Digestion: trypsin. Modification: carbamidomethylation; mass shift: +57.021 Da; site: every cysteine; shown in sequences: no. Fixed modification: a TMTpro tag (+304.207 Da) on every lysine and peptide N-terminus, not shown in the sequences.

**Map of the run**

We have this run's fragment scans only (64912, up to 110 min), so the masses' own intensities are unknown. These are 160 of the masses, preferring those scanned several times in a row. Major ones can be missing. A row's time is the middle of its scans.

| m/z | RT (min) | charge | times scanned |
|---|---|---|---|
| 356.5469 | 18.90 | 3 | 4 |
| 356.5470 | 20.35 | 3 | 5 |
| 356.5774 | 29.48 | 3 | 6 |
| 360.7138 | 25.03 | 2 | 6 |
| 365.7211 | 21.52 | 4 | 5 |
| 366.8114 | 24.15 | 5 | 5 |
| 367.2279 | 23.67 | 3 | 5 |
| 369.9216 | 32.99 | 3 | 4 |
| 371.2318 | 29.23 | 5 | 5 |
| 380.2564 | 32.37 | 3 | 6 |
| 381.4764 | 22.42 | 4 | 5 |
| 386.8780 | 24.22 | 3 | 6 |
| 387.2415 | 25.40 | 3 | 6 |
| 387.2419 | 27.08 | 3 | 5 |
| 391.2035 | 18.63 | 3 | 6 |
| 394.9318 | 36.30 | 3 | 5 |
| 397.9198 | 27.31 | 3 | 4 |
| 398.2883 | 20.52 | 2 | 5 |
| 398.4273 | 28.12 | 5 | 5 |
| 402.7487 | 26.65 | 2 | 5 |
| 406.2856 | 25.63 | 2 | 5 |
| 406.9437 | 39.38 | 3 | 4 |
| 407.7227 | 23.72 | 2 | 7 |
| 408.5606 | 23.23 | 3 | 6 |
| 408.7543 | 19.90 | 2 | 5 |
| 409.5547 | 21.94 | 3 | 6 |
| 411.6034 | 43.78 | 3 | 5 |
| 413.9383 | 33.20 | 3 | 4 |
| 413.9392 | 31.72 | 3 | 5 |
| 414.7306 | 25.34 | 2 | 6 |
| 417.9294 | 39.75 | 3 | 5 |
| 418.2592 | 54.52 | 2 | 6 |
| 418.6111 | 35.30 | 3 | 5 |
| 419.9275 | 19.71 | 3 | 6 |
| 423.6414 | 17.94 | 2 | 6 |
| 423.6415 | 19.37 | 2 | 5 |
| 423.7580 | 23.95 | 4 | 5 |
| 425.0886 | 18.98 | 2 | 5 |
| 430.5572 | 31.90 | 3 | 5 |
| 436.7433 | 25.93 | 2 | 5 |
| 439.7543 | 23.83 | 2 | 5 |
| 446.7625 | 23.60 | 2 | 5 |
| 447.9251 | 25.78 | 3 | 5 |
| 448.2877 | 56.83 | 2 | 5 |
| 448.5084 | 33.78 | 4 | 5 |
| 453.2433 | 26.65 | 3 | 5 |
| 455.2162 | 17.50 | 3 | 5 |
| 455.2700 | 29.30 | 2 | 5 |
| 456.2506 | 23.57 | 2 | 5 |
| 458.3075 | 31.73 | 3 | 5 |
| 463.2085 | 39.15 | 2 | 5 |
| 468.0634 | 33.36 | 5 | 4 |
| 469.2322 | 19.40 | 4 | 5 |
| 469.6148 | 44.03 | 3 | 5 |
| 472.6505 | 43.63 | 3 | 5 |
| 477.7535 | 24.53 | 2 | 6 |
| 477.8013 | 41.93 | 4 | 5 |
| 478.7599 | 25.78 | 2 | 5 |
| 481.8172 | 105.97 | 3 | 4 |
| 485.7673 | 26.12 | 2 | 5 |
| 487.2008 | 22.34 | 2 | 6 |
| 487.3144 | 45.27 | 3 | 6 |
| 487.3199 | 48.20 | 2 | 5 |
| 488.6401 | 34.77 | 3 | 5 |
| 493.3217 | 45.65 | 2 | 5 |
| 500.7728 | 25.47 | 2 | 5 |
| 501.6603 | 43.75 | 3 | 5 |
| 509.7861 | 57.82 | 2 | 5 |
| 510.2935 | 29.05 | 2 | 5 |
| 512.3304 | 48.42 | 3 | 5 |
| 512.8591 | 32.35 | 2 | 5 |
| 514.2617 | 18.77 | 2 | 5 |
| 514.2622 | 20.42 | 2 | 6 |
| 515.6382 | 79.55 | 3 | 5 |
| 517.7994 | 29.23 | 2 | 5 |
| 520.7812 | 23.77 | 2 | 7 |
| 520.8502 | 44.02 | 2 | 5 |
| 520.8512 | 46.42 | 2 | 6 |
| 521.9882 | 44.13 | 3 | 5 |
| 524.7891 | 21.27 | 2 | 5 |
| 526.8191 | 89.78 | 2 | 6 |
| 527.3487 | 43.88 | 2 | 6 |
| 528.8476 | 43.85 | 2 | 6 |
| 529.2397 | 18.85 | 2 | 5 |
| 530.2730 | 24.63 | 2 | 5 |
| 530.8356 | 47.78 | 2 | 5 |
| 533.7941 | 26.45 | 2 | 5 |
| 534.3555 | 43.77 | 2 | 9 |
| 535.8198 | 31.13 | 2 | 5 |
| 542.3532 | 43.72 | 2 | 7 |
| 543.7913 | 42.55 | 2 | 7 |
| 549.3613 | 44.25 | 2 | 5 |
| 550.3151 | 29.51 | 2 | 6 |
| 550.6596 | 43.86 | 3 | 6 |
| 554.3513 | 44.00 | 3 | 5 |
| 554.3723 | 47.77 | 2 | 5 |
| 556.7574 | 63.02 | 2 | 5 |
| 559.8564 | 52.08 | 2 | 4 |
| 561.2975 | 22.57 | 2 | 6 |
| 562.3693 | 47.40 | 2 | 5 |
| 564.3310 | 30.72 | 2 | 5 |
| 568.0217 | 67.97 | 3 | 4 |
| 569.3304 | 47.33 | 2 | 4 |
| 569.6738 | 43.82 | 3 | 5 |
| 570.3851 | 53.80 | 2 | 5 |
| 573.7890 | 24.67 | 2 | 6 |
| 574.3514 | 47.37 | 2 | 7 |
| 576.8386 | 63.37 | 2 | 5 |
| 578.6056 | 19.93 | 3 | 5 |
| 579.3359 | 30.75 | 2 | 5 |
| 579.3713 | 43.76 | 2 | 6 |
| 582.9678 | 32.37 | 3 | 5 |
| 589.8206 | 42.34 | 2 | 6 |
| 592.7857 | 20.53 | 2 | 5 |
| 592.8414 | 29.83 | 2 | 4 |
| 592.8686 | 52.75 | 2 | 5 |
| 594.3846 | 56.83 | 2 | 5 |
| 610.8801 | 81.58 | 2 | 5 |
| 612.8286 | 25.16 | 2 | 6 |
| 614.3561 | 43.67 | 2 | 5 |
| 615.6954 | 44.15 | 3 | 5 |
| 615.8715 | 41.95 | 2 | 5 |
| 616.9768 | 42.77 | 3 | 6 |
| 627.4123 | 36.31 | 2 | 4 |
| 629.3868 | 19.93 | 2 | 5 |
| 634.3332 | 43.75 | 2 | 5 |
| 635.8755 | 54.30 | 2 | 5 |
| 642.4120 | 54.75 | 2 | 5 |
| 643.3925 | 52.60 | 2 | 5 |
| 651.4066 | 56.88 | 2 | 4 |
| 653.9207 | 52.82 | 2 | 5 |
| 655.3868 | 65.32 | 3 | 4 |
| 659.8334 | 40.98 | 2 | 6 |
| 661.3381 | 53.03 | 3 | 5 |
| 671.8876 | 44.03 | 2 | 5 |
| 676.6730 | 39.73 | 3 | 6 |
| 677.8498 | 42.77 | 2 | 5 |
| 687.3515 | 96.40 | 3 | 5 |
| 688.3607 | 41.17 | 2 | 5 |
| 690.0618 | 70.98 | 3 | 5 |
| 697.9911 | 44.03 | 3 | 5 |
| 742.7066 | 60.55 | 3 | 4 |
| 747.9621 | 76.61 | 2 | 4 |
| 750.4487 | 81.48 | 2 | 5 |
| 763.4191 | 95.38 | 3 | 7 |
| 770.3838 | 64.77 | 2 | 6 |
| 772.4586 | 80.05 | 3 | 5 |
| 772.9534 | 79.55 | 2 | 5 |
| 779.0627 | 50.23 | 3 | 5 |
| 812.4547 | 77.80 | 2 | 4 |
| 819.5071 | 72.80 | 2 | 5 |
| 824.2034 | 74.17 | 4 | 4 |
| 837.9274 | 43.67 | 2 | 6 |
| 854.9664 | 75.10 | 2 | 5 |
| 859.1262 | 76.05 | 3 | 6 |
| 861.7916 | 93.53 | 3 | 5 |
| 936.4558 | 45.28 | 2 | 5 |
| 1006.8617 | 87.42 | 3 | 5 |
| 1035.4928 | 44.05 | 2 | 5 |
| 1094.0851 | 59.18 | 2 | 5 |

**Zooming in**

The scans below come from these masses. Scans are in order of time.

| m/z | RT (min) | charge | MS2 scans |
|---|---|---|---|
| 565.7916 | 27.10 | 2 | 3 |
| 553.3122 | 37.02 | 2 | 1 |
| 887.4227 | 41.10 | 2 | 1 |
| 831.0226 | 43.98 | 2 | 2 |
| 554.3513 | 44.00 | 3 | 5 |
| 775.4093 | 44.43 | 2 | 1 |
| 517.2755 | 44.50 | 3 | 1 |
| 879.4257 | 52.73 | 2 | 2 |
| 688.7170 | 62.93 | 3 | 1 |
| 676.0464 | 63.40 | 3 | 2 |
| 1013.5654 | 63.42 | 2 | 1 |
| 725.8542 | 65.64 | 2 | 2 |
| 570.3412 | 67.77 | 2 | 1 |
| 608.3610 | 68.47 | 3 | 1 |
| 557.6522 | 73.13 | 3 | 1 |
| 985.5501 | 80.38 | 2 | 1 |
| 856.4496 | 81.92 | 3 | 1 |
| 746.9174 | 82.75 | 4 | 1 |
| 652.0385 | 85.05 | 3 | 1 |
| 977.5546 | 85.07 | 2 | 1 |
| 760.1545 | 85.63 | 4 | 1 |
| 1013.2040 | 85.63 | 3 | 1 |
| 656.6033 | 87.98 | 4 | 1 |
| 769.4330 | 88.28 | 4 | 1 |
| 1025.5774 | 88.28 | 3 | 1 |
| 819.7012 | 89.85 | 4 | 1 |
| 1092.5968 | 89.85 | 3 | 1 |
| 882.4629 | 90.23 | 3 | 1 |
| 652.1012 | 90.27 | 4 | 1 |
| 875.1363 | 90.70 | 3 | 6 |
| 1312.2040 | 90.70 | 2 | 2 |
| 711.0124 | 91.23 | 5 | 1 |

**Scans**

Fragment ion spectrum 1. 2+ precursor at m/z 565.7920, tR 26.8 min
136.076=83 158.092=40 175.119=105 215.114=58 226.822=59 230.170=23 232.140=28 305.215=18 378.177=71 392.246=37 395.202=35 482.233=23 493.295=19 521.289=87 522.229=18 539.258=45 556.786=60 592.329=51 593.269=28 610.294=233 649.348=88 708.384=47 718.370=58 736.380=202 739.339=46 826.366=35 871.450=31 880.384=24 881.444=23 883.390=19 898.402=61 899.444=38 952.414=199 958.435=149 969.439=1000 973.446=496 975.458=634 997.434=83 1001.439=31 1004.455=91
Peak annotations:
- 175.12: y(1) +R
- 232.14: y(2) +G
- 395.20: y(3) +Y
- 482.23: y(4) +S
- 539.26: y(5) +G
- 610.29: y(6) +A
- 739.34: y(7) +E
- 392.25: b(1) +S
- 521.29: b(2) +E
- 592.33: b(3) +A
- 649.35: b(4) +G
- 736.38: b(5) +S
- 899.44: b(6) +Y
- 158.09: y(1)-NH3
- 215.11: y(2)-NH3
- 378.18: y(3)-NH3
- 522.23: y(5)-NH3
- 593.27: y(6)-NH3
- 718.37: b(5)-H2O
- 493.30: a(2)
- 708.38: a(5)
- 871.45: a(6)
- 556.79: parent-H2O²⁺
- 136.08: imm. Y
- 305.22: cleaved tag
Rank 1: SEAGSYGR, 99%

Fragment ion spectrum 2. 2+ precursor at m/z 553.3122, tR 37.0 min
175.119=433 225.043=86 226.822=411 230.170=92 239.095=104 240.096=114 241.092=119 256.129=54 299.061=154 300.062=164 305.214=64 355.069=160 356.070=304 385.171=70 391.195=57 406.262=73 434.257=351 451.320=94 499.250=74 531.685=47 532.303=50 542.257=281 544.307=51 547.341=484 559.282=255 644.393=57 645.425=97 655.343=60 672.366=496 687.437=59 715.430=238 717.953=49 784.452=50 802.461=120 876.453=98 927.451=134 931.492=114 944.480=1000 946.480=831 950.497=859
Peak annotations:
- 175.12: y(1) +R
- 391.20: y(3) +SE
- 559.28: y(5) +PA
- 672.37: y(6) +L
- 434.26: b(1) +E
- 547.34: b(2) +L
- 644.39: b(3) +P
- 715.43: b(4) +A
- 802.46: b(5) +S
- 542.26: y(5)-NH3
- 655.34: y(6)-NH3
- 784.45: b(5)-H2O
- 406.26: a(1)
- 687.44: a(4)
- 544.31: parent-H2O²⁺
- 256.13: int(PAS)
- 385.17: int(PASE)
- 305.21: cleaved tag
Rank 1: ELPASER, 99%

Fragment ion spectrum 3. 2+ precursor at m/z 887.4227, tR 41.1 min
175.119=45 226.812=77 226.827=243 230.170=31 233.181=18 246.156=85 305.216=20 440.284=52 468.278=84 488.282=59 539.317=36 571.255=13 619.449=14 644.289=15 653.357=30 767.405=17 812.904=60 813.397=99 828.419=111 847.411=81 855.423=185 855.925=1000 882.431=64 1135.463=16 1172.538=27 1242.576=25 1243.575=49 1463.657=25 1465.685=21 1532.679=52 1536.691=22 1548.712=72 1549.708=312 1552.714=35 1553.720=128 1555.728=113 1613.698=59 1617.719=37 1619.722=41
Peak annotations:
- 175.12: y(1) +R
- 246.16: y(2) +A
- 488.28: y(4) +LE
- 468.28: b(1) +Y
- 539.32: b(2) +A
- 653.36: b(3) +N
- 767.41: b(4) +N
- 882.43: b(5) +D
- 828.42: y(7)-CH4SO
- 1242.58: y(11)-CH4SO
- 440.28: a(1)
- 855.42: parent-CH4SO²⁺
- 305.22: cleaved tag
Rank 1: YANNDM(ox)QELEAR, 90%

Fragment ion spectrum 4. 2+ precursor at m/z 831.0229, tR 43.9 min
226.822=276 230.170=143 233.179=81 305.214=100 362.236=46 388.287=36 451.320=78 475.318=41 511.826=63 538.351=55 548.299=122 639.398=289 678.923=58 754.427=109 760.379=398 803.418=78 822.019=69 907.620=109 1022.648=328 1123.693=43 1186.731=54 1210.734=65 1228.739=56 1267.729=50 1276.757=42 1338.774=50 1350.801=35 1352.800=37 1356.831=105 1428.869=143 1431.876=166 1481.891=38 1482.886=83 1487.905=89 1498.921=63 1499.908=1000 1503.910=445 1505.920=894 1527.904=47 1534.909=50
Peak annotations:
- 451.32: y(1) +K
- 538.35: y(2) +S
- 639.40: y(3) +T
- 754.43: y(4) +D
- 1186.73: y(5) +K
- 362.24: b(1) +G
- 475.32: b(2) +L
- 907.62: b(3) +K
- 1022.65: b(4) +D
- 511.83: b(4)²⁺
- 1123.69: b(5) +T
- 1210.73: b(6) +S
- 822.02: parent-H2O²⁺
- 305.21: cleaved tag
Rank 1: GLKDTSK, 99%

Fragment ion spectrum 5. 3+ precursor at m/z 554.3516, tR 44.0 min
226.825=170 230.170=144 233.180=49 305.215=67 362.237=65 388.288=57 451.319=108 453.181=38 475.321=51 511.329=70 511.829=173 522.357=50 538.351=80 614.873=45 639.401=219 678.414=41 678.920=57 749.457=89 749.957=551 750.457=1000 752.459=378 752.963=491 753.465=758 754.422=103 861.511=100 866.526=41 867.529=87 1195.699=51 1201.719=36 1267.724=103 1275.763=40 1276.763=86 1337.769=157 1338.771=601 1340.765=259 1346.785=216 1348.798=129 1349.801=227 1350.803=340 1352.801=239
The same neutral mass as scan 4, in a different charge state and at about the same time. The peaks in common include scan 4's b(1), b(2), b(4)²⁺, y(1), y(2), y(3) and y(4).
Peak annotations:
- 451.32: y(1) +K
- 538.35: y(2) +S
- 639.40: y(3) +T
- 754.42: y(4) +D
- 362.24: b(1) +G
- 475.32: b(2) +L
- 511.83: b(4)²⁺ +KD
- 305.22: cleaved tag
Rank 1: GLKDTSK, 90%

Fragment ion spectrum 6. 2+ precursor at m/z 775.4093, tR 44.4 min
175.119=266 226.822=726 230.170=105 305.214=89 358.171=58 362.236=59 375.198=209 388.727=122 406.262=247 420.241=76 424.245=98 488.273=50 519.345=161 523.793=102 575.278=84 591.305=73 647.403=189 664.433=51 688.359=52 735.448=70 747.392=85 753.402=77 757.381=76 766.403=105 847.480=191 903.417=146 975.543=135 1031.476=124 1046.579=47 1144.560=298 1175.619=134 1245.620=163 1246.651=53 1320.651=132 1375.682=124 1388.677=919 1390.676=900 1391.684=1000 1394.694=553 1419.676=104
Peak annotations:
- 175.12: y(1) +R
- 375.20: y(3) +AE
- 575.28: y(5) +AE
- 903.42: y(8) +EAQ
- 1031.48: y(9) +Q
- 1144.56: y(10) +L
- 406.26: b(1) +T
- 519.35: b(2) +L
- 647.40: b(3) +Q
- 847.48: b(5) +EA
- 975.54: b(6) +Q
- 1046.58: b(7) +A
- 1175.62: b(8) +E
- 1246.65: b(9) +A
- 358.17: y(3)-NH3
- 766.40: parent-H2O²⁺
- 305.21: cleaved tag
Rank 1: TLQEAQAEAER, 99%

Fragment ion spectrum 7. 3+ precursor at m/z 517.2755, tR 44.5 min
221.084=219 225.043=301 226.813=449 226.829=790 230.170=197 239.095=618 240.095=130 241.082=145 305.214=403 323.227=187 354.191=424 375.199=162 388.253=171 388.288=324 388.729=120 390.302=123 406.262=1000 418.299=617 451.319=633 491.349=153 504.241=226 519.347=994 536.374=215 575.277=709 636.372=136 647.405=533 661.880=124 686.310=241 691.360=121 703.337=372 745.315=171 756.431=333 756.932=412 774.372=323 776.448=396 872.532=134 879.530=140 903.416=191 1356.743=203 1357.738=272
Same neutral mass as scan 6, in a different charge state and at about the same time. Shared peaks include scan 6's b(1), b(2), b(3), y(3), y(5) and y(8).
Peak annotations:
- 375.20: y(3) +AER
- 504.24: y(4) +E
- 575.28: y(5) +A
- 703.34: y(6) +Q
- 774.37: y(7) +A
- 903.42: y(8) +E
- 406.26: b(1) +T
- 519.35: b(2) +L
- 647.41: b(3) +Q
- 776.45: b(4) +E
- 686.31: y(6)-NH3
- 491.35: a(2)
- 305.21: cleaved tag
Rank 1: TLQEAQAEAER, 99%

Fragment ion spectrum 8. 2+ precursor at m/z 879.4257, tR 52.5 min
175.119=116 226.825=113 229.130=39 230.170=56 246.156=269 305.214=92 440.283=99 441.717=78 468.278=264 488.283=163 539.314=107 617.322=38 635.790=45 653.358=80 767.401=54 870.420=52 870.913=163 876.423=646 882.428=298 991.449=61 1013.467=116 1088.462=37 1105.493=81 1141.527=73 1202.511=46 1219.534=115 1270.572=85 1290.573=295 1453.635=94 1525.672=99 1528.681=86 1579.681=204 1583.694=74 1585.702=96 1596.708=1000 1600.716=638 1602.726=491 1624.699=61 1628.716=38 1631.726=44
Compared with scan 3, this peptide measures about 15.99 Da lighter. Recurring here: that scan's b(1), b(2), b(3), b(4), b(5), y(1), y(2) and y(4).
Peak annotations:
- 175.12: y(1) +R
- 246.16: y(2) +A
- 488.28: y(4) +LE
- 617.32: y(5) +E
- 876.42: y(7) +MQ
- 991.45: y(8) +D
- 1105.49: y(9) +N
- 1219.53: y(10) +N
- 1290.57: y(11) +A
- 468.28: b(1) +Y
- 539.31: b(2) +A
- 653.36: b(3) +N
- 767.40: b(4) +N
- 882.43: b(5) +D
- 1013.47: b(6) +M
- 1141.53: b(7) +Q
- 1270.57: b(8) +E
- 229.13: y(2)-NH3
- 1088.46: y(9)-NH3
- 1202.51: y(10)-NH3
- 440.28: a(1)
- 870.42: parent-H2O²⁺
- 870.91: parent-NH3²⁺
- 305.21: cleaved tag
Rank 1: YANNDMQELEAR, 99%

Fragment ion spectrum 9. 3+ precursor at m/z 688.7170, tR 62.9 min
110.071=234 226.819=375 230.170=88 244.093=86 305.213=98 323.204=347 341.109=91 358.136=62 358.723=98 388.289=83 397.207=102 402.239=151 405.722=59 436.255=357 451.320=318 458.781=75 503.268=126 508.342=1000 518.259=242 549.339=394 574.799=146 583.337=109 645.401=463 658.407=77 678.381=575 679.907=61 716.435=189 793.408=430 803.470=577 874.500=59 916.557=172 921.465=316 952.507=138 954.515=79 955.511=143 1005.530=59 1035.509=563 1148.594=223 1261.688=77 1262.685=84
Peak annotations:
- 451.32: y(1) +K
- 508.34: y(2) +G
- 645.40: y(3) +H
- 323.20: y(3)²⁺
- 716.44: y(4) +A
- 358.72: y(4)²⁺
- 803.47: y(5) +S
- 402.24: y(5)²⁺
- 916.56: y(6) +I
- 458.78: y(6)²⁺
- 436.26: b(1) +M
- 549.34: b(2) +L
- 678.38: b(3) +E
- 793.41: b(4) +D
- 921.47: b(5) +Q
- 1035.51: b(6) +N
- 1148.59: b(7) +L
- 1261.69: b(8) +I
- 244.09: int(DQ)
- 358.14: int(DQN)
- 110.07: imm. H
- 305.21: cleaved tag
- 1262.69: b(8) 13C
Rank 1: MLEDQNLISAHGK, 99%

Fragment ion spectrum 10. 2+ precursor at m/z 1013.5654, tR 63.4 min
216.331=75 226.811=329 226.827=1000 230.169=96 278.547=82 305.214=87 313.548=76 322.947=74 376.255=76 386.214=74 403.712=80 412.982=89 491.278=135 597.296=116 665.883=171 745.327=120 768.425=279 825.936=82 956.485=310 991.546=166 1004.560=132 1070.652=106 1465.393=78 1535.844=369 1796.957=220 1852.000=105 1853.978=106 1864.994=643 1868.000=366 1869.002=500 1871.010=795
Peak annotations:
- 597.30: y(5)
- 956.49: y(8) +PYV
- 1535.84: y(10) +KF
- 768.43: y(10)²⁺
- 825.94: y(11)²⁺ +D
- 376.26: b(1) +A
- 491.28: b(2) +D
- 1070.65: b(4) +KF
- 665.88: b(6)²⁺ +PY
- 1852.00: b(11)
- 1004.56: parent-H2O²⁺
- 305.21: cleaved tag
Rank 1: ADKFPYVGTTYR, 99%

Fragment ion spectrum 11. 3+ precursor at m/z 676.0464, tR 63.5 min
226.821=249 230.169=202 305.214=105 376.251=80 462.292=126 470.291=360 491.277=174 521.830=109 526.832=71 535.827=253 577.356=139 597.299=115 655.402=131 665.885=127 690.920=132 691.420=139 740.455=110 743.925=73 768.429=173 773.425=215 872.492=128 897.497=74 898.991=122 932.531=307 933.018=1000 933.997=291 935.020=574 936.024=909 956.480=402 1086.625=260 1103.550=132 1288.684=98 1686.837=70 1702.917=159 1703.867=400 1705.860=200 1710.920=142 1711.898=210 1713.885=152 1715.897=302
The same neutral mass as scan 10, at another charge and at about the same time. Shared peaks include scan 10's b(1), b(2), b(6)²⁺, y(5), y(8) and y(10)²⁺.
Peak annotations:
- 597.30: y(5)
- 956.48: y(8) +PYV
- 1103.55: y(9) +F
- 768.43: y(10)²⁺ +K
- 376.25: b(1) +A
- 491.28: b(2) +D
- 462.29: b(3)²⁺ +K
- 535.83: b(4)²⁺ +F
- 665.89: b(6)²⁺ +PY
- 743.93: b(8)²⁺ +VG
- 305.21: cleaved tag
Rank 1: ADKFPYVGTTYR, 99%
Another precursor seems to contribute: KSDLTVGAVLSGNR, charge 3, m/z 675.74; its peaks: y(8) 773.43, y(9) 872.49, y(11) 1086.63, y(13) 1288.68

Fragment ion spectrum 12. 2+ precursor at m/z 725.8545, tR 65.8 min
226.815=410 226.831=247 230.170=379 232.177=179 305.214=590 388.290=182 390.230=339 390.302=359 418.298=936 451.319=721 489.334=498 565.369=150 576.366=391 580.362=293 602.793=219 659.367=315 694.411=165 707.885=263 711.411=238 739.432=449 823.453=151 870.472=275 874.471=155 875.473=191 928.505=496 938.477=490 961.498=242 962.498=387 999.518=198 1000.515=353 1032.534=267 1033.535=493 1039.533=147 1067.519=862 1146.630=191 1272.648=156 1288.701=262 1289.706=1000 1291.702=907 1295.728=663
Peak annotations:
- 565.37: b(2) +FL
- 694.41: b(3) +E
- 823.45: b(4) +E
- 938.48: b(5) +D
- 1067.52: b(6) +E
- 602.79: b(7)²⁺ +H
- 1039.53: a(6)
- 305.21: cleaved tag
Rank 1: FLEEDEHLD, 90%
Another precursor seems to contribute: LASYMEK, charge 2, m/z 725.42; its peaks: y(1) 451.32, b(2) 489.33, b(3) 576.37, y(2) 580.36, b(4) 739.43, b(5) 870.47, y(4) 874.47, y(5) 961.50, b(6) 999.52, y(6) 1032.53

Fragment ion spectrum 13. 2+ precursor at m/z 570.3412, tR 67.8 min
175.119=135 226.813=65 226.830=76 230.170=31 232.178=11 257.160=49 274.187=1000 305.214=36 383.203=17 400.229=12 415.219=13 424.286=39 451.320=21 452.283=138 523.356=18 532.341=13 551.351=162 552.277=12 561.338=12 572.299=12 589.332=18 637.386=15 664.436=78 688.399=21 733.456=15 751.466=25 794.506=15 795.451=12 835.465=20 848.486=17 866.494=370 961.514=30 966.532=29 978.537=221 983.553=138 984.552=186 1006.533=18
Peak annotations:
- 175.12: y(1) +R
- 274.19: y(2) +V
- 589.33: y(5) +LSD
- 688.40: y(6) +V
- 452.28: b(1) +F
- 551.35: b(2) +V
- 664.44: b(3) +L
- 751.47: b(4) +S
- 866.49: b(5) +D
- 257.16: y(2)-NH3
- 572.30: y(5)-NH3
- 733.46: b(4)-H2O
- 848.49: b(5)-H2O
- 424.29: a(1)
- 523.36: a(2)
- 561.34: parent-H2O²⁺
- 415.22: int(VLSD)
- 305.21: cleaved tag
Rank 1: FVLSDVR, 99%

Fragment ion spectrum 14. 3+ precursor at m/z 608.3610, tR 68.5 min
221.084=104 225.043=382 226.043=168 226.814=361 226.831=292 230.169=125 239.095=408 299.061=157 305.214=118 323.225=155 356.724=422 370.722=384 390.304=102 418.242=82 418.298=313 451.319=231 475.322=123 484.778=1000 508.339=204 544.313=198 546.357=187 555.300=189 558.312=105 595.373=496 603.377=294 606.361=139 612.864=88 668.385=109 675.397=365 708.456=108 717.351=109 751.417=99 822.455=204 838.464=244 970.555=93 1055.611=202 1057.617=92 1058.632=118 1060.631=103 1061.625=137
Peak annotations:
- 451.32: y(1) +K
- 508.34: y(2) +G
- 595.37: y(3) +S
- 708.46: y(4) +I
- 970.56: y(6) +DF
- 418.30: b(1) +I
- 546.36: b(2) +Q
- 603.38: b(3) +G
- 370.72: b(4)²⁺ +H
- 484.78: b(6)²⁺ +LD
- 558.31: b(7)²⁺ +F
- 390.30: a(1)
- 305.21: cleaved tag
Rank 1: IQGHLDFISGK, 99%
Another precursor seems to contribute: LQEYVAM(ox)LHTAAR, charge 3, m/z 608.33; its peaks: y(4) 418.24, y(5) 555.30, y(6) 668.39, b(3) 675.40, b(4) 838.46

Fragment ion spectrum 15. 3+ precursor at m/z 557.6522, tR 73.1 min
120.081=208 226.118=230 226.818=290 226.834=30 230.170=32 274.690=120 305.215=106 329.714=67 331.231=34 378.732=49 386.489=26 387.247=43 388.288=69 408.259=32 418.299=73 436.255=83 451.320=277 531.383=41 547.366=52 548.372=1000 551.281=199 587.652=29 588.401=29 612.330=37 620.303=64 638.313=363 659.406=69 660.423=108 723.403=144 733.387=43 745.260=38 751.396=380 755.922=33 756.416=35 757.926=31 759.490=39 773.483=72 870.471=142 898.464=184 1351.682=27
Peak annotations: none made
Rank 1: unassigned

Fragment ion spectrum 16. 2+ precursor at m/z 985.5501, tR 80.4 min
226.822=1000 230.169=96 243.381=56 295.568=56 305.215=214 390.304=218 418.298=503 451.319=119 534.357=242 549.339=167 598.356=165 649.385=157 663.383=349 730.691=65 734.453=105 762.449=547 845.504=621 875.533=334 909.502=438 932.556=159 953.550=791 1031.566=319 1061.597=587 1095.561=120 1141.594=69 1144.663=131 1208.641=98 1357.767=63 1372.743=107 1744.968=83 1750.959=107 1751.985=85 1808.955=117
Peak annotations:
- 451.32: y(1) +K
- 598.36: y(2) +M(ox)
- 909.50: y(5) +PVD
- 1095.56: y(7) +GE
- 1208.64: y(8) +L
- 418.30: b(1) +I
- 549.34: b(2) +M
- 663.38: b(3) +N
- 762.45: b(4) +V
- 875.53: b(5) +L
- 932.56: b(6) +G
- 1061.60: b(7) +E
- 1372.74: b(10) +PVD
- 534.36: y(2)-CH4SO
- 649.39: y(3)-CH4SO
- 845.50: y(5)-CH4SO
- 1031.57: y(7)-CH4SO
- 1357.77: y(10)-CH4SO
- 390.30: a(1)
- 734.45: a(4)
- 953.55: parent-CH4SO²⁺
- 305.22: cleaved tag
Rank 1: IMNVLGEPVDM(ox)K, 99%

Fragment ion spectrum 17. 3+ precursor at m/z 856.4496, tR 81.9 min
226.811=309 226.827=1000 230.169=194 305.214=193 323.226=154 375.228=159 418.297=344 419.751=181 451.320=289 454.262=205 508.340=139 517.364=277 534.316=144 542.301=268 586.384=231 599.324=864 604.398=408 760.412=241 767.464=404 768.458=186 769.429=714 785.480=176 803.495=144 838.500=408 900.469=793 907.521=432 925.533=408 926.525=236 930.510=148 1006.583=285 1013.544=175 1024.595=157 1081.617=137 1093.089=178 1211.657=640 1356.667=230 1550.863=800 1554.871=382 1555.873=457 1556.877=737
Peak annotations:
- 542.30: y(6)
- 599.32: y(7) +G
- 769.43: y(9) +GI
- 900.47: y(10) +M
- 1013.54: y(11) +I
- 1211.66: y(13) +PT
- 418.30: b(1) +I
- 517.36: b(2) +V
- 604.40: b(3) +S
- 767.46: b(4) +Y
- 838.50: b(5) +A
- 925.53: b(6) +S
- 1024.60: b(7) +V
- 1081.62: b(8) +G
- 1356.67: b(10) +CD
- 586.38: b(3)-H2O
- 907.52: b(6)-H2O
- 1006.58: b(7)-H2O
- 305.21: cleaved tag
Rank 1: IVSYASVGCDPTIMGIGPAGAAR, 99%

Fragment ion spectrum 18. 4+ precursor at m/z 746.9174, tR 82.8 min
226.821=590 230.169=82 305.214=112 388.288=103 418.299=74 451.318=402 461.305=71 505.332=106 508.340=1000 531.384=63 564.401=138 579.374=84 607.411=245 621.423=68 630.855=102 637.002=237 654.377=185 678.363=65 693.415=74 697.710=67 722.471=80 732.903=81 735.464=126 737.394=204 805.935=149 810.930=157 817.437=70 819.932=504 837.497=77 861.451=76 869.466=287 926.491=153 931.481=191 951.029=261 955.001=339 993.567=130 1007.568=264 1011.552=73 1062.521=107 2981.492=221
Peak annotations:
- 451.32: y(1) +K
- 508.34: y(2) +G
- 607.41: y(3) +V
- 735.46: y(4) +Q
- 630.86: b(6)²⁺
- 819.93: b(10)²⁺
- 869.47: b(11)²⁺ +V
- 926.49: b(12)²⁺ +N
- 955.00: b(13)²⁺ +G
- 1011.55: b(14)²⁺ +L
- 737.39: b(9)-H2O²⁺
- 810.93: b(10)-H2O²⁺
- 305.21: cleaved tag
Rank 1: KYGTSDSGSFVNGLLDQVGK, 99%
Another precursor seems to contribute: TTFYNMQLVDTGLK, charge 3, m/z 747.08; its peaks: y(2) 564.40, y(3) 621.42, b(3) 654.38, y(4) 722.47, b(4) 817.44, y(5) 837.50, b(5) 931.48, b(6) 1062.52

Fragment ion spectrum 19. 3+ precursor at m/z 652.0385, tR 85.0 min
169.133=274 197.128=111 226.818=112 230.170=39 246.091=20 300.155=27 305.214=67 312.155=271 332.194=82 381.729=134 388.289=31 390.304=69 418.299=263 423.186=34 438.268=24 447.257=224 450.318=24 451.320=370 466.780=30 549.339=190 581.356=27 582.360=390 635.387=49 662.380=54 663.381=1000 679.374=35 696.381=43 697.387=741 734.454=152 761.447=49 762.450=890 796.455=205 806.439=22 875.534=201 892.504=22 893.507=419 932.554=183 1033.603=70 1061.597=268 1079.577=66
Against scan 16, this peptide measures about 15.99 Da lighter. Shared peaks include scan 16's b(1), b(2), b(3), b(4), b(5), b(6), b(7) and y(1). Shifted by that mass: that scan's y(2) to 582.36, y(5) to 893.51, y(7) to 1079.58.
Peak annotations:
- 451.32: y(1) +K
- 582.36: y(2) +M
- 697.39: y(3) +D
- 796.46: y(4) +V
- 893.51: y(5) +P
- 447.26: y(5)²⁺
- 1079.58: y(7) +GE
- 418.30: b(1) +I
- 549.34: b(2) +M
- 663.38: b(3) +N
- 762.45: b(4) +V
- 875.53: b(5) +L
- 932.55: b(6) +G
- 1061.60: b(7) +E
- 679.37: y(3)-H2O
- 390.30: a(1)
- 635.39: a(3)
- 734.45: a(4)
- 1033.60: a(7)
- 169.13: int(PV-CO)
- 197.13: int(PV)
- 246.09: int(MN)
- 300.16: int(LGE)
- 312.16: int(PVD)
- 305.21: cleaved tag
Rank 1: IMNVLGEPVDMK, 99%

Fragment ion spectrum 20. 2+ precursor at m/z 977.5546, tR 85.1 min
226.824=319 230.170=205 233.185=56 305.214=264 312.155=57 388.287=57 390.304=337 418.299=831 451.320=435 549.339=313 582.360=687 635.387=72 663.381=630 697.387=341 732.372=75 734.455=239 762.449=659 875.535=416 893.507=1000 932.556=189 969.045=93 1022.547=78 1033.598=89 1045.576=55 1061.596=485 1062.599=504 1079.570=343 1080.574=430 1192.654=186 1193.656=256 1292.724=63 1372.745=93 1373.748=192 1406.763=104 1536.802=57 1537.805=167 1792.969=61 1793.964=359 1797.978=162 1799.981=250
Same neutral mass as scan 19, at another charge and at about the same time. The peaks in common include that scan's b(5), b(6), b(7), y(1), y(2), y(3), y(5) and y(7).
Peak annotations:
- 451.32: y(1) +K
- 582.36: y(2) +M
- 697.39: y(3) +D
- 893.51: y(5) +PV
- 1022.55: y(6) +E
- 1079.57: y(7) +G
- 1192.65: y(8) +L
- 1536.80: y(11) +MNV
- 418.30: b(1) +I
- 549.34: b(2) +M
- 663.38: b(3) +N
- 762.45: b(4) +V
- 875.54: b(5) +L
- 932.56: b(6) +G
- 1061.60: b(7) +E
- 1372.75: b(10) +PVD
- 390.30: a(1)
- 635.39: a(3)
- 734.46: a(4)
- 1033.60: a(7)
- 969.05: parent-NH3²⁺
- 312.16: int(PVD)
- 305.21: cleaved tag
- 1062.60: b(7) 13C
- 1080.57: y(7) 13C
- 1193.66: y(8) 13C
Rank 1: IMNVLGEPVDMK, 99%

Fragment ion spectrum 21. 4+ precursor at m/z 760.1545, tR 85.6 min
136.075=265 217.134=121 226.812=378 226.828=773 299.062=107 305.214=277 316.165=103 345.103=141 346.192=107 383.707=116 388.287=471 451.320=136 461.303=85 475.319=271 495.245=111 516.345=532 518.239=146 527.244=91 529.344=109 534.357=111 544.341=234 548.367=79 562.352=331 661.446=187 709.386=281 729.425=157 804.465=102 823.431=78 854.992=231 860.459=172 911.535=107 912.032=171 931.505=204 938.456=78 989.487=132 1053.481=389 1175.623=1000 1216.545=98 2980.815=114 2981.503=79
Peak annotations:
- 529.34: y(4)
- 729.43: y(6) +AE
- 860.46: y(7) +M
- 931.51: y(8) +A
- 1175.62: y(10) +PF
- 804.47: y(11)²⁺ +K
- 854.99: y(12)²⁺ +T
- 911.54: y(13)²⁺ +L
- 475.32: b(2) +GL
- 562.35: b(3) +S
- 709.39: b(4) +M(ox)
- 823.43: b(6) +GG
- 938.46: b(7) +D
- 1053.48: b(8) +D
- 1216.55: b(9) +Y
- 544.34: b(3)-H2O
- 989.49: b(8)-CH4SO
- 534.36: a(3)
- 316.17: int(PFA)
- 345.10: int(GGDD)
- 518.24: int(PFAMA)
- 136.08: imm. Y
- 305.21: cleaved tag
- 912.03: y(13)²⁺ 13C
Rank 1: GLSM(ox)GGDDYLTKPFAMAELQIR, 99%

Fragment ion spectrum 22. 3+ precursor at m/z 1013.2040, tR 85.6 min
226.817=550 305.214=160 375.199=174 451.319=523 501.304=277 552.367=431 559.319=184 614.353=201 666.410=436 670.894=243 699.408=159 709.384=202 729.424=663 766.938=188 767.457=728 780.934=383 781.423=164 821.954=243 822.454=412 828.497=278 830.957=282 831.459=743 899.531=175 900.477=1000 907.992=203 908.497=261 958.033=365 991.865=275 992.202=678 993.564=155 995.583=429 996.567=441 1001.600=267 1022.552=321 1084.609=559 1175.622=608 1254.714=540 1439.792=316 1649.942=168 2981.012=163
The same neutral mass as scan 21, in a different charge state and at about the same time. The peaks in common include that scan's b(4), y(6) and y(10).
Peak annotations:
- 729.42: y(6)
- 1175.62: y(10)
- 709.38: b(4)
- 991.87: parent-CH4SO³⁺
- 305.21: cleaved tag
- 992.20: parent-CH4SO³⁺ 13C
Rank 1: GLSM(ox)GGDDYLTKPFAMAELQIR, 60%; else FFRFNTAWQWGEREEQAVK, 5%

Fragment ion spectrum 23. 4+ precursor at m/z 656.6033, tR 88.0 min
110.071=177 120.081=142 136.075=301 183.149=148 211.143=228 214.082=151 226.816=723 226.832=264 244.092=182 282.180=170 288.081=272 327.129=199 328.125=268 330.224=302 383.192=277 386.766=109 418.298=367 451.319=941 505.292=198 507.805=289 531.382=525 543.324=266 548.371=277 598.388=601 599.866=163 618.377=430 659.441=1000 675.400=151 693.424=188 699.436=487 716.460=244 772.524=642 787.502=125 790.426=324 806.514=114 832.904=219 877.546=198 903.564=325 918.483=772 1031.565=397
Peak annotations:
- 451.32: y(1) +K
- 598.39: y(2) +F
- 699.44: y(3) +T
- 418.30: b(1) +L
- 531.38: b(2) +I
- 659.44: b(3) +Q
- 772.52: b(4) +L
- 903.56: b(5) +M
- 244.09: int(NE)
- 288.08: int(DGD)
- 120.08: imm. F
- 136.08: imm. Y
Rank 1: LIQLMNETVDGDYQTFK, 99%

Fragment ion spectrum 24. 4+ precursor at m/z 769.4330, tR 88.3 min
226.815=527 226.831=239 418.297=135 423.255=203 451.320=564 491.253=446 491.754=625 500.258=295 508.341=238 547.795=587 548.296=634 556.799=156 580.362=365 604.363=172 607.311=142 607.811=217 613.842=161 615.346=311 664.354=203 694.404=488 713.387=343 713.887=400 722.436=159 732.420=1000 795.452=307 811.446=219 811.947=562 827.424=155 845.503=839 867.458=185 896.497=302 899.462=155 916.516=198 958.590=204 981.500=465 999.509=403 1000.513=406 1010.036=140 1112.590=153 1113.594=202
Peak annotations:
- 451.32: y(1) +K
- 508.34: y(2) +G
- 722.44: y(4) +DV
- 916.52: y(6) +GH
- 867.46: y(14)²⁺
- 418.30: b(1) +I
- 604.36: b(3) +AD
- 732.42: b(4) +Q
- 845.50: b(5) +L
- 958.59: b(6) +I
Rank 1: IADQLIVGGGIAN(deam)TFIAAQGHDVGK, 55%; else IADQLIVGGGIANTFIAAQ(deam)GHDVGK, 25%

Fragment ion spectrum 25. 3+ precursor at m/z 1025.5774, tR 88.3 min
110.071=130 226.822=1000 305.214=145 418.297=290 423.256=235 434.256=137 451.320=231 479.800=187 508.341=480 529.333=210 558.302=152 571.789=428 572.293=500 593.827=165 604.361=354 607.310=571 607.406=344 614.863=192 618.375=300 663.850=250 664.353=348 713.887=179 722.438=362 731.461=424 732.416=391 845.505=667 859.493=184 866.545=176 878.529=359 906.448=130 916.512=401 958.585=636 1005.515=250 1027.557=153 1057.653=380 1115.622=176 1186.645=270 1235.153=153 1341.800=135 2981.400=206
Peak annotations:
- 451.32: y(1) +K
- 508.34: y(2) +G
- 607.41: y(3) +V
- 722.44: y(4) +D
- 859.49: y(5) +H
- 916.51: y(6) +G
- 1115.62: y(8) +AQ
- 558.30: y(8)²⁺
- 1186.65: y(9) +A
- 593.83: y(9)²⁺
- 418.30: b(1) +I
- 604.36: b(3) +AD
- 732.42: b(4) +Q
- 845.51: b(5) +L
- 958.59: b(6) +I
- 1057.65: b(7) +V
- 1341.80: b(11)
- 1027.56: y(7)-NH3
- 110.07: imm. H
- 305.21: cleaved tag
Rank 1: IADQLIVGGGIAN(deam)TFIAAQGHDVGK, 70%; else IADQLIVGGGIANTFIAAQGHDVGK via the M+1 peak, 25%

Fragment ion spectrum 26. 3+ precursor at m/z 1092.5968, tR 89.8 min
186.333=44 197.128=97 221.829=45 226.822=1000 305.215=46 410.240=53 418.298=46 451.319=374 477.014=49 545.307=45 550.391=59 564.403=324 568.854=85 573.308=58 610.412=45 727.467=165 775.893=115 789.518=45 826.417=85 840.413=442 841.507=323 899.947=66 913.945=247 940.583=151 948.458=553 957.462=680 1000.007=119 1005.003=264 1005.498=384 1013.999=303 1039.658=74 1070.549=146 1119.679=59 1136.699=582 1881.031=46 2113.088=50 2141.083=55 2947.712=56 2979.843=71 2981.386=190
Peak annotations:
- 451.32: y(1) +K
- 564.40: y(2) +L
- 727.47: y(3) +Y
- 841.51: y(4) +N
- 940.58: y(5) +V
- 1136.70: y(7) +PV
- 568.85: y(7)²⁺
- 418.30: b(1) +L
- 775.89: b(11)²⁺
- 840.41: b(12)²⁺ +E
- 913.95: b(13)²⁺ +F
- 957.46: b(14)²⁺ +S
- 1014.00: b(15)²⁺ +L
- 1070.55: b(16)²⁺ +L
- 1119.68: y(7)-NH3
- 948.46: b(14)-H2O²⁺
- 1005.00: b(15)-H2O²⁺
- 1005.50: b(15)-NH3²⁺
- 197.13: int(PV)
- 410.24: int(PVVN)
- 305.22: cleaved tag
Rank 1: LGRPTEGEYNEEFSLLPVVNYLK, 99%

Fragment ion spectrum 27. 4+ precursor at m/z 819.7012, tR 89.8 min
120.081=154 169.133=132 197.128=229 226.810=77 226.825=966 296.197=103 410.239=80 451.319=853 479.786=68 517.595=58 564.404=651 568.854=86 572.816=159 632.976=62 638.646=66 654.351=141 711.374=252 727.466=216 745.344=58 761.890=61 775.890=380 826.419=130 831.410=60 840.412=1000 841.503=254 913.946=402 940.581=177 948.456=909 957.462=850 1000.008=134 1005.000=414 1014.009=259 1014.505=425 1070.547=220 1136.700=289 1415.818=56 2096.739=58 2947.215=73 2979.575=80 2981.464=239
The same neutral mass as scan 26, in a different charge state and at about the same time. Recurring here: that scan's b(16)²⁺, y(1), y(2), y(3), y(4), y(5), y(7) and y(7)²⁺.
Peak annotations:
- 451.32: y(1) +K
- 564.40: y(2) +L
- 727.47: y(3) +Y
- 841.50: y(4) +N
- 940.58: y(5) +V
- 1136.70: y(7) +PV
- 568.85: y(7)²⁺
- 479.79: b(6)²⁺
- 572.82: b(8)²⁺ +GE
- 654.35: b(9)²⁺ +Y
- 711.37: b(10)²⁺ +N
- 775.89: b(11)²⁺ +E
- 840.41: b(12)²⁺ +E
- 913.95: b(13)²⁺ +F
- 957.46: b(14)²⁺ +S
- 1014.01: b(15)²⁺ +L
- 1070.55: b(16)²⁺ +L
- 831.41: b(12)-H2O²⁺
- 948.46: b(14)-H2O²⁺
- 1005.00: b(15)-H2O²⁺
- 169.13: int(PV-CO)
- 197.13: int(PV)
- 296.20: int(PVV)
- 410.24: int(PVVN)
- 120.08: imm. F
- 1014.51: b(15)²⁺ 13C
Rank 1: LGRPTEGEYNEEFSLLPVVNYLK, 99%

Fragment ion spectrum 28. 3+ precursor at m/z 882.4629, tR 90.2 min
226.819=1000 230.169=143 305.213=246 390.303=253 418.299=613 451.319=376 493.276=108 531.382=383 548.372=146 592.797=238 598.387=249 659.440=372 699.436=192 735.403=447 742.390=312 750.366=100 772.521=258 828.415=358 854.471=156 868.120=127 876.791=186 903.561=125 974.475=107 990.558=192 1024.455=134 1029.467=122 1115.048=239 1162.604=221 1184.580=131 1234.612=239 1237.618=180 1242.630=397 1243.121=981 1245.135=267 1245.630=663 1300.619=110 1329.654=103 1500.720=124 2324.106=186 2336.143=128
Against scan 23, this peptide measures about 21.98 Da heavier. The peaks in common include that scan's b(1), b(2), b(3), b(4), b(5), y(1), y(2) and y(3).
Peak annotations:
- 451.32: y(1) +K
- 598.39: y(2) +F
- 699.44: y(3) +T
- 990.56: y(5) +YQ
- 1184.58: y(7) +GD(na)
- 592.80: y(7)²⁺
- 750.37: y(10)²⁺ +TVD
- 418.30: b(1) +L
- 531.38: b(2) +I
- 659.44: b(3) +Q
- 772.52: b(4) +L
- 903.56: b(5) +M
- 390.30: a(1)
- 876.79: parent-NH3³⁺
- 305.21: cleaved tag
Rank 1: LIQLMNETVDGDYQTFK and a sodium ion in place of a proton (+21.982 Da), position not fixed by the fragments, 90%

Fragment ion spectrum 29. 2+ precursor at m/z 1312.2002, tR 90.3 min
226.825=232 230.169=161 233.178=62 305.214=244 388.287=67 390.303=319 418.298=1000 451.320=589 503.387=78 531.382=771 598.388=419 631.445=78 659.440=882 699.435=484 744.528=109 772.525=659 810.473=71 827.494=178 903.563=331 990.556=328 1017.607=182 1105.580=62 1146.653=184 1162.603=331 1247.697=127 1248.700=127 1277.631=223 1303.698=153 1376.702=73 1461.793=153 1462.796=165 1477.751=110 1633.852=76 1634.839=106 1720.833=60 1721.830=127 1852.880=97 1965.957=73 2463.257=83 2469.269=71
Same neutral mass as scan 23, in a different charge state, but 2 min later. Recurring here: scan 23's b(1), b(2), b(3), b(4), b(5), y(1), y(2) and y(3).
Peak annotations:
- 451.32: y(1) +K
- 598.39: y(2) +F
- 699.44: y(3) +T
- 827.49: y(4) +Q
- 990.56: y(5) +Y
- 1105.58: y(6) +D
- 1162.60: y(7) +G
- 1277.63: y(8) +D
- 1376.70: y(9) +V
- 1477.75: y(10) +T
- 1720.83: y(12) +NE
- 418.30: b(1) +L
- 531.38: b(2) +I
- 659.44: b(3) +Q
- 772.53: b(4) +L
- 903.56: b(5) +M
- 1017.61: b(6) +N
- 1146.65: b(7) +E
- 1247.70: b(8) +T
- 1461.79: b(10) +VD
- 1633.85: b(12) +GD
- 810.47: y(4)-NH3
- 390.30: a(1)
- 503.39: a(2)
- 631.45: a(3)
- 744.53: a(4)
- 305.21: cleaved tag
- 1248.70: b(8) 13C
- 1462.80: b(10) 13C
Rank 1: LIQLMNETVDGDYQTFK, 99%

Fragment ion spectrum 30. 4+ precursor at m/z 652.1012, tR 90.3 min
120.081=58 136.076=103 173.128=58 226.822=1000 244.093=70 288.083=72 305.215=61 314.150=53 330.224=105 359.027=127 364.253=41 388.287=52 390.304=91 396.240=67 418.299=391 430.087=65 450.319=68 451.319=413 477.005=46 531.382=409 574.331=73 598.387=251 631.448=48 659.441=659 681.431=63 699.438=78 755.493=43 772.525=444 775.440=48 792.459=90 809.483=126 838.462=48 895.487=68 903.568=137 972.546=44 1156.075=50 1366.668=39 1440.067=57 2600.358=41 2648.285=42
Compared with scan 23, the neutral mass is about 18.01 Da lighter. Shared peaks include scan 23's b(1), b(2), b(3), b(4), b(5), y(1) and y(2). Moved by the same mass: that scan's y(3) to 681.43.
Peak annotations:
- 451.32: y(1) +K
- 598.39: y(2) +F
- 681.43: y(3) +T(-h2o)
- 809.48: y(4) +Q
- 972.55: y(5) +Y
- 418.30: b(1) +L
- 531.38: b(2) +I
- 659.44: b(3) +Q
- 772.53: b(4) +L
- 903.57: b(5) +M
- 792.46: y(4)-NH3
- 396.24: y(4)-H2O²⁺
- 755.49: b(4)-NH3
- 390.30: a(1)
- 631.45: a(3)
- 244.09: int(NE)
- 288.08: int(DGD)
- 120.08: imm. F
- 136.08: imm. Y
- 305.22: cleaved tag
Rank 1: LIQLMNETVDGDYQT(-h2o)FK, 80%

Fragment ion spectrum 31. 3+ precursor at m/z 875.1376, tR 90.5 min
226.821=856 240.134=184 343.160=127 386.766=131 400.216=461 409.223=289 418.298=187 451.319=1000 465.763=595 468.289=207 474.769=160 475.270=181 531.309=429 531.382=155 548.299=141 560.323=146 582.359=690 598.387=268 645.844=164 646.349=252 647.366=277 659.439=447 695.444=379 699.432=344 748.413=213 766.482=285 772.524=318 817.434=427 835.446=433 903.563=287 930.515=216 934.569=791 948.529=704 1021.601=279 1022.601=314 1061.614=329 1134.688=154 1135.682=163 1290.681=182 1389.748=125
The same neutral mass as scan 29, at another charge and at about the same time. Recurring here: scan 29's b(1), b(2), b(3), b(4), b(5), y(1), y(2) and y(3).
Peak annotations:
- 451.32: y(1) +K
- 598.39: y(2) +F
- 699.43: y(3) +T
- 418.30: b(1) +L
- 531.38: b(2) +I
- 659.44: b(3) +Q
- 772.52: b(4) +L
- 903.56: b(5) +M
Rank 1: LIQLMNETVDGDYQTFK, 99%

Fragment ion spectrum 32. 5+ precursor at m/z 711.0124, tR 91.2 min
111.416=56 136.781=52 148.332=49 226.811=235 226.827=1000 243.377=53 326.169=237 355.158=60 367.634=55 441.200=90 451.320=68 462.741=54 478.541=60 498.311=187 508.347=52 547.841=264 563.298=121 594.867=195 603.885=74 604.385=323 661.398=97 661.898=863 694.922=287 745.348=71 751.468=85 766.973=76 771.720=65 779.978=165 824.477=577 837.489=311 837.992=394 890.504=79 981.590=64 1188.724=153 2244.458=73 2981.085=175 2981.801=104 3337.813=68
Peak annotations:
- 1188.72: y(7)
- 594.87: y(7)²⁺
- 694.92: y(9)²⁺ +SL
- 751.47: y(10)²⁺ +I
- 779.98: y(11)²⁺ +G
- 837.49: y(12)²⁺ +D
- 498.31: b(4)²⁺
- 547.84: b(5)²⁺ +V
- 604.39: b(6)²⁺ +I
- 661.90: b(7)²⁺ +D
- 766.97: b(9)²⁺ +PL
- 824.48: b(10)²⁺ +D
- 326.17: int(IDP)
- 441.20: int(DPLD)
- 837.99: y(12)²⁺ 13C
Rank 1: SKGNVIDPLDMVDGISLPELLEKR, 90%

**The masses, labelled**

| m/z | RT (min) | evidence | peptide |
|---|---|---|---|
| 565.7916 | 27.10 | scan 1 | SEAGSYGR |
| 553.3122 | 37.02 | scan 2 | ELPASER |
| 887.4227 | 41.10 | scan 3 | YANNDM(ox)QELEAR |
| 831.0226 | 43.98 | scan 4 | GLKDTSK |
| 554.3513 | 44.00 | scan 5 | GLKDTSK |
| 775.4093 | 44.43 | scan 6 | TLQEAQAEAER |
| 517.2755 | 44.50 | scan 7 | TLQEAQAEAER |
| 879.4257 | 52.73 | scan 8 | YANNDMQELEAR |
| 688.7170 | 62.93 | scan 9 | MLEDQNLISAHGK |
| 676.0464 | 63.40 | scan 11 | ADKFPYVGTTYR |
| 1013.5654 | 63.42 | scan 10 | ADKFPYVGTTYR |
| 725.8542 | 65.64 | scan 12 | FLEEDEHLD |
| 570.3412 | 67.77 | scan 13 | FVLSDVR |
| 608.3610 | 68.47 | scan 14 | IQGHLDFISGK |
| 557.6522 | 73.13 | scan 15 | unassigned |
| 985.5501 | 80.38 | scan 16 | IMNVLGEPVDM(ox)K |
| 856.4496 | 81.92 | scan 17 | IVSYASVGCDPTIMGIGPAGAAR |
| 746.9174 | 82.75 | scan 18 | KYGTSDSGSFVNGLLDQVGK |
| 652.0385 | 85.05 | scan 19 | IMNVLGEPVDMK |
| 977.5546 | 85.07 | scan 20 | IMNVLGEPVDMK |
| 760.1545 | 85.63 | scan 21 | GLSM(ox)GGDDYLTKPFAMAELQIR |
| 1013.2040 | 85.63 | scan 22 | GLSM(ox)GGDDYLTKPFAMAELQIR (uncertain) |
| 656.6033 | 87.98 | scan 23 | LIQLMNETVDGDYQTFK |
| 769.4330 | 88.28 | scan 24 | IADQLIVGGGIAN(deam)TFIAAQGHDVGK (uncertain) |
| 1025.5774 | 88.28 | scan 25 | IADQLIVGGGIAN(deam)TFIAAQGHDVGK (uncertain) |
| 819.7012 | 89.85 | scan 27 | LGRPTEGEYNEEFSLLPVVNYLK |
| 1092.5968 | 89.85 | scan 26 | LGRPTEGEYNEEFSLLPVVNYLK |
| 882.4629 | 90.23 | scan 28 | LIQLMNETVDGDYQTFK with a sodium ion in place of a proton (+21.982 Da) (unlocalised) |
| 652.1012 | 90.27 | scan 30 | LIQLMNETVDGDYQT(-h2o)FK (uncertain) |
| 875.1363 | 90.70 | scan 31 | LIQLMNETVDGDYQTFK |
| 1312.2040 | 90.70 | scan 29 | LIQLMNETVDGDYQTFK |
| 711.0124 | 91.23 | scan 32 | SKGNVIDPLDMVDGISLPELLEKR |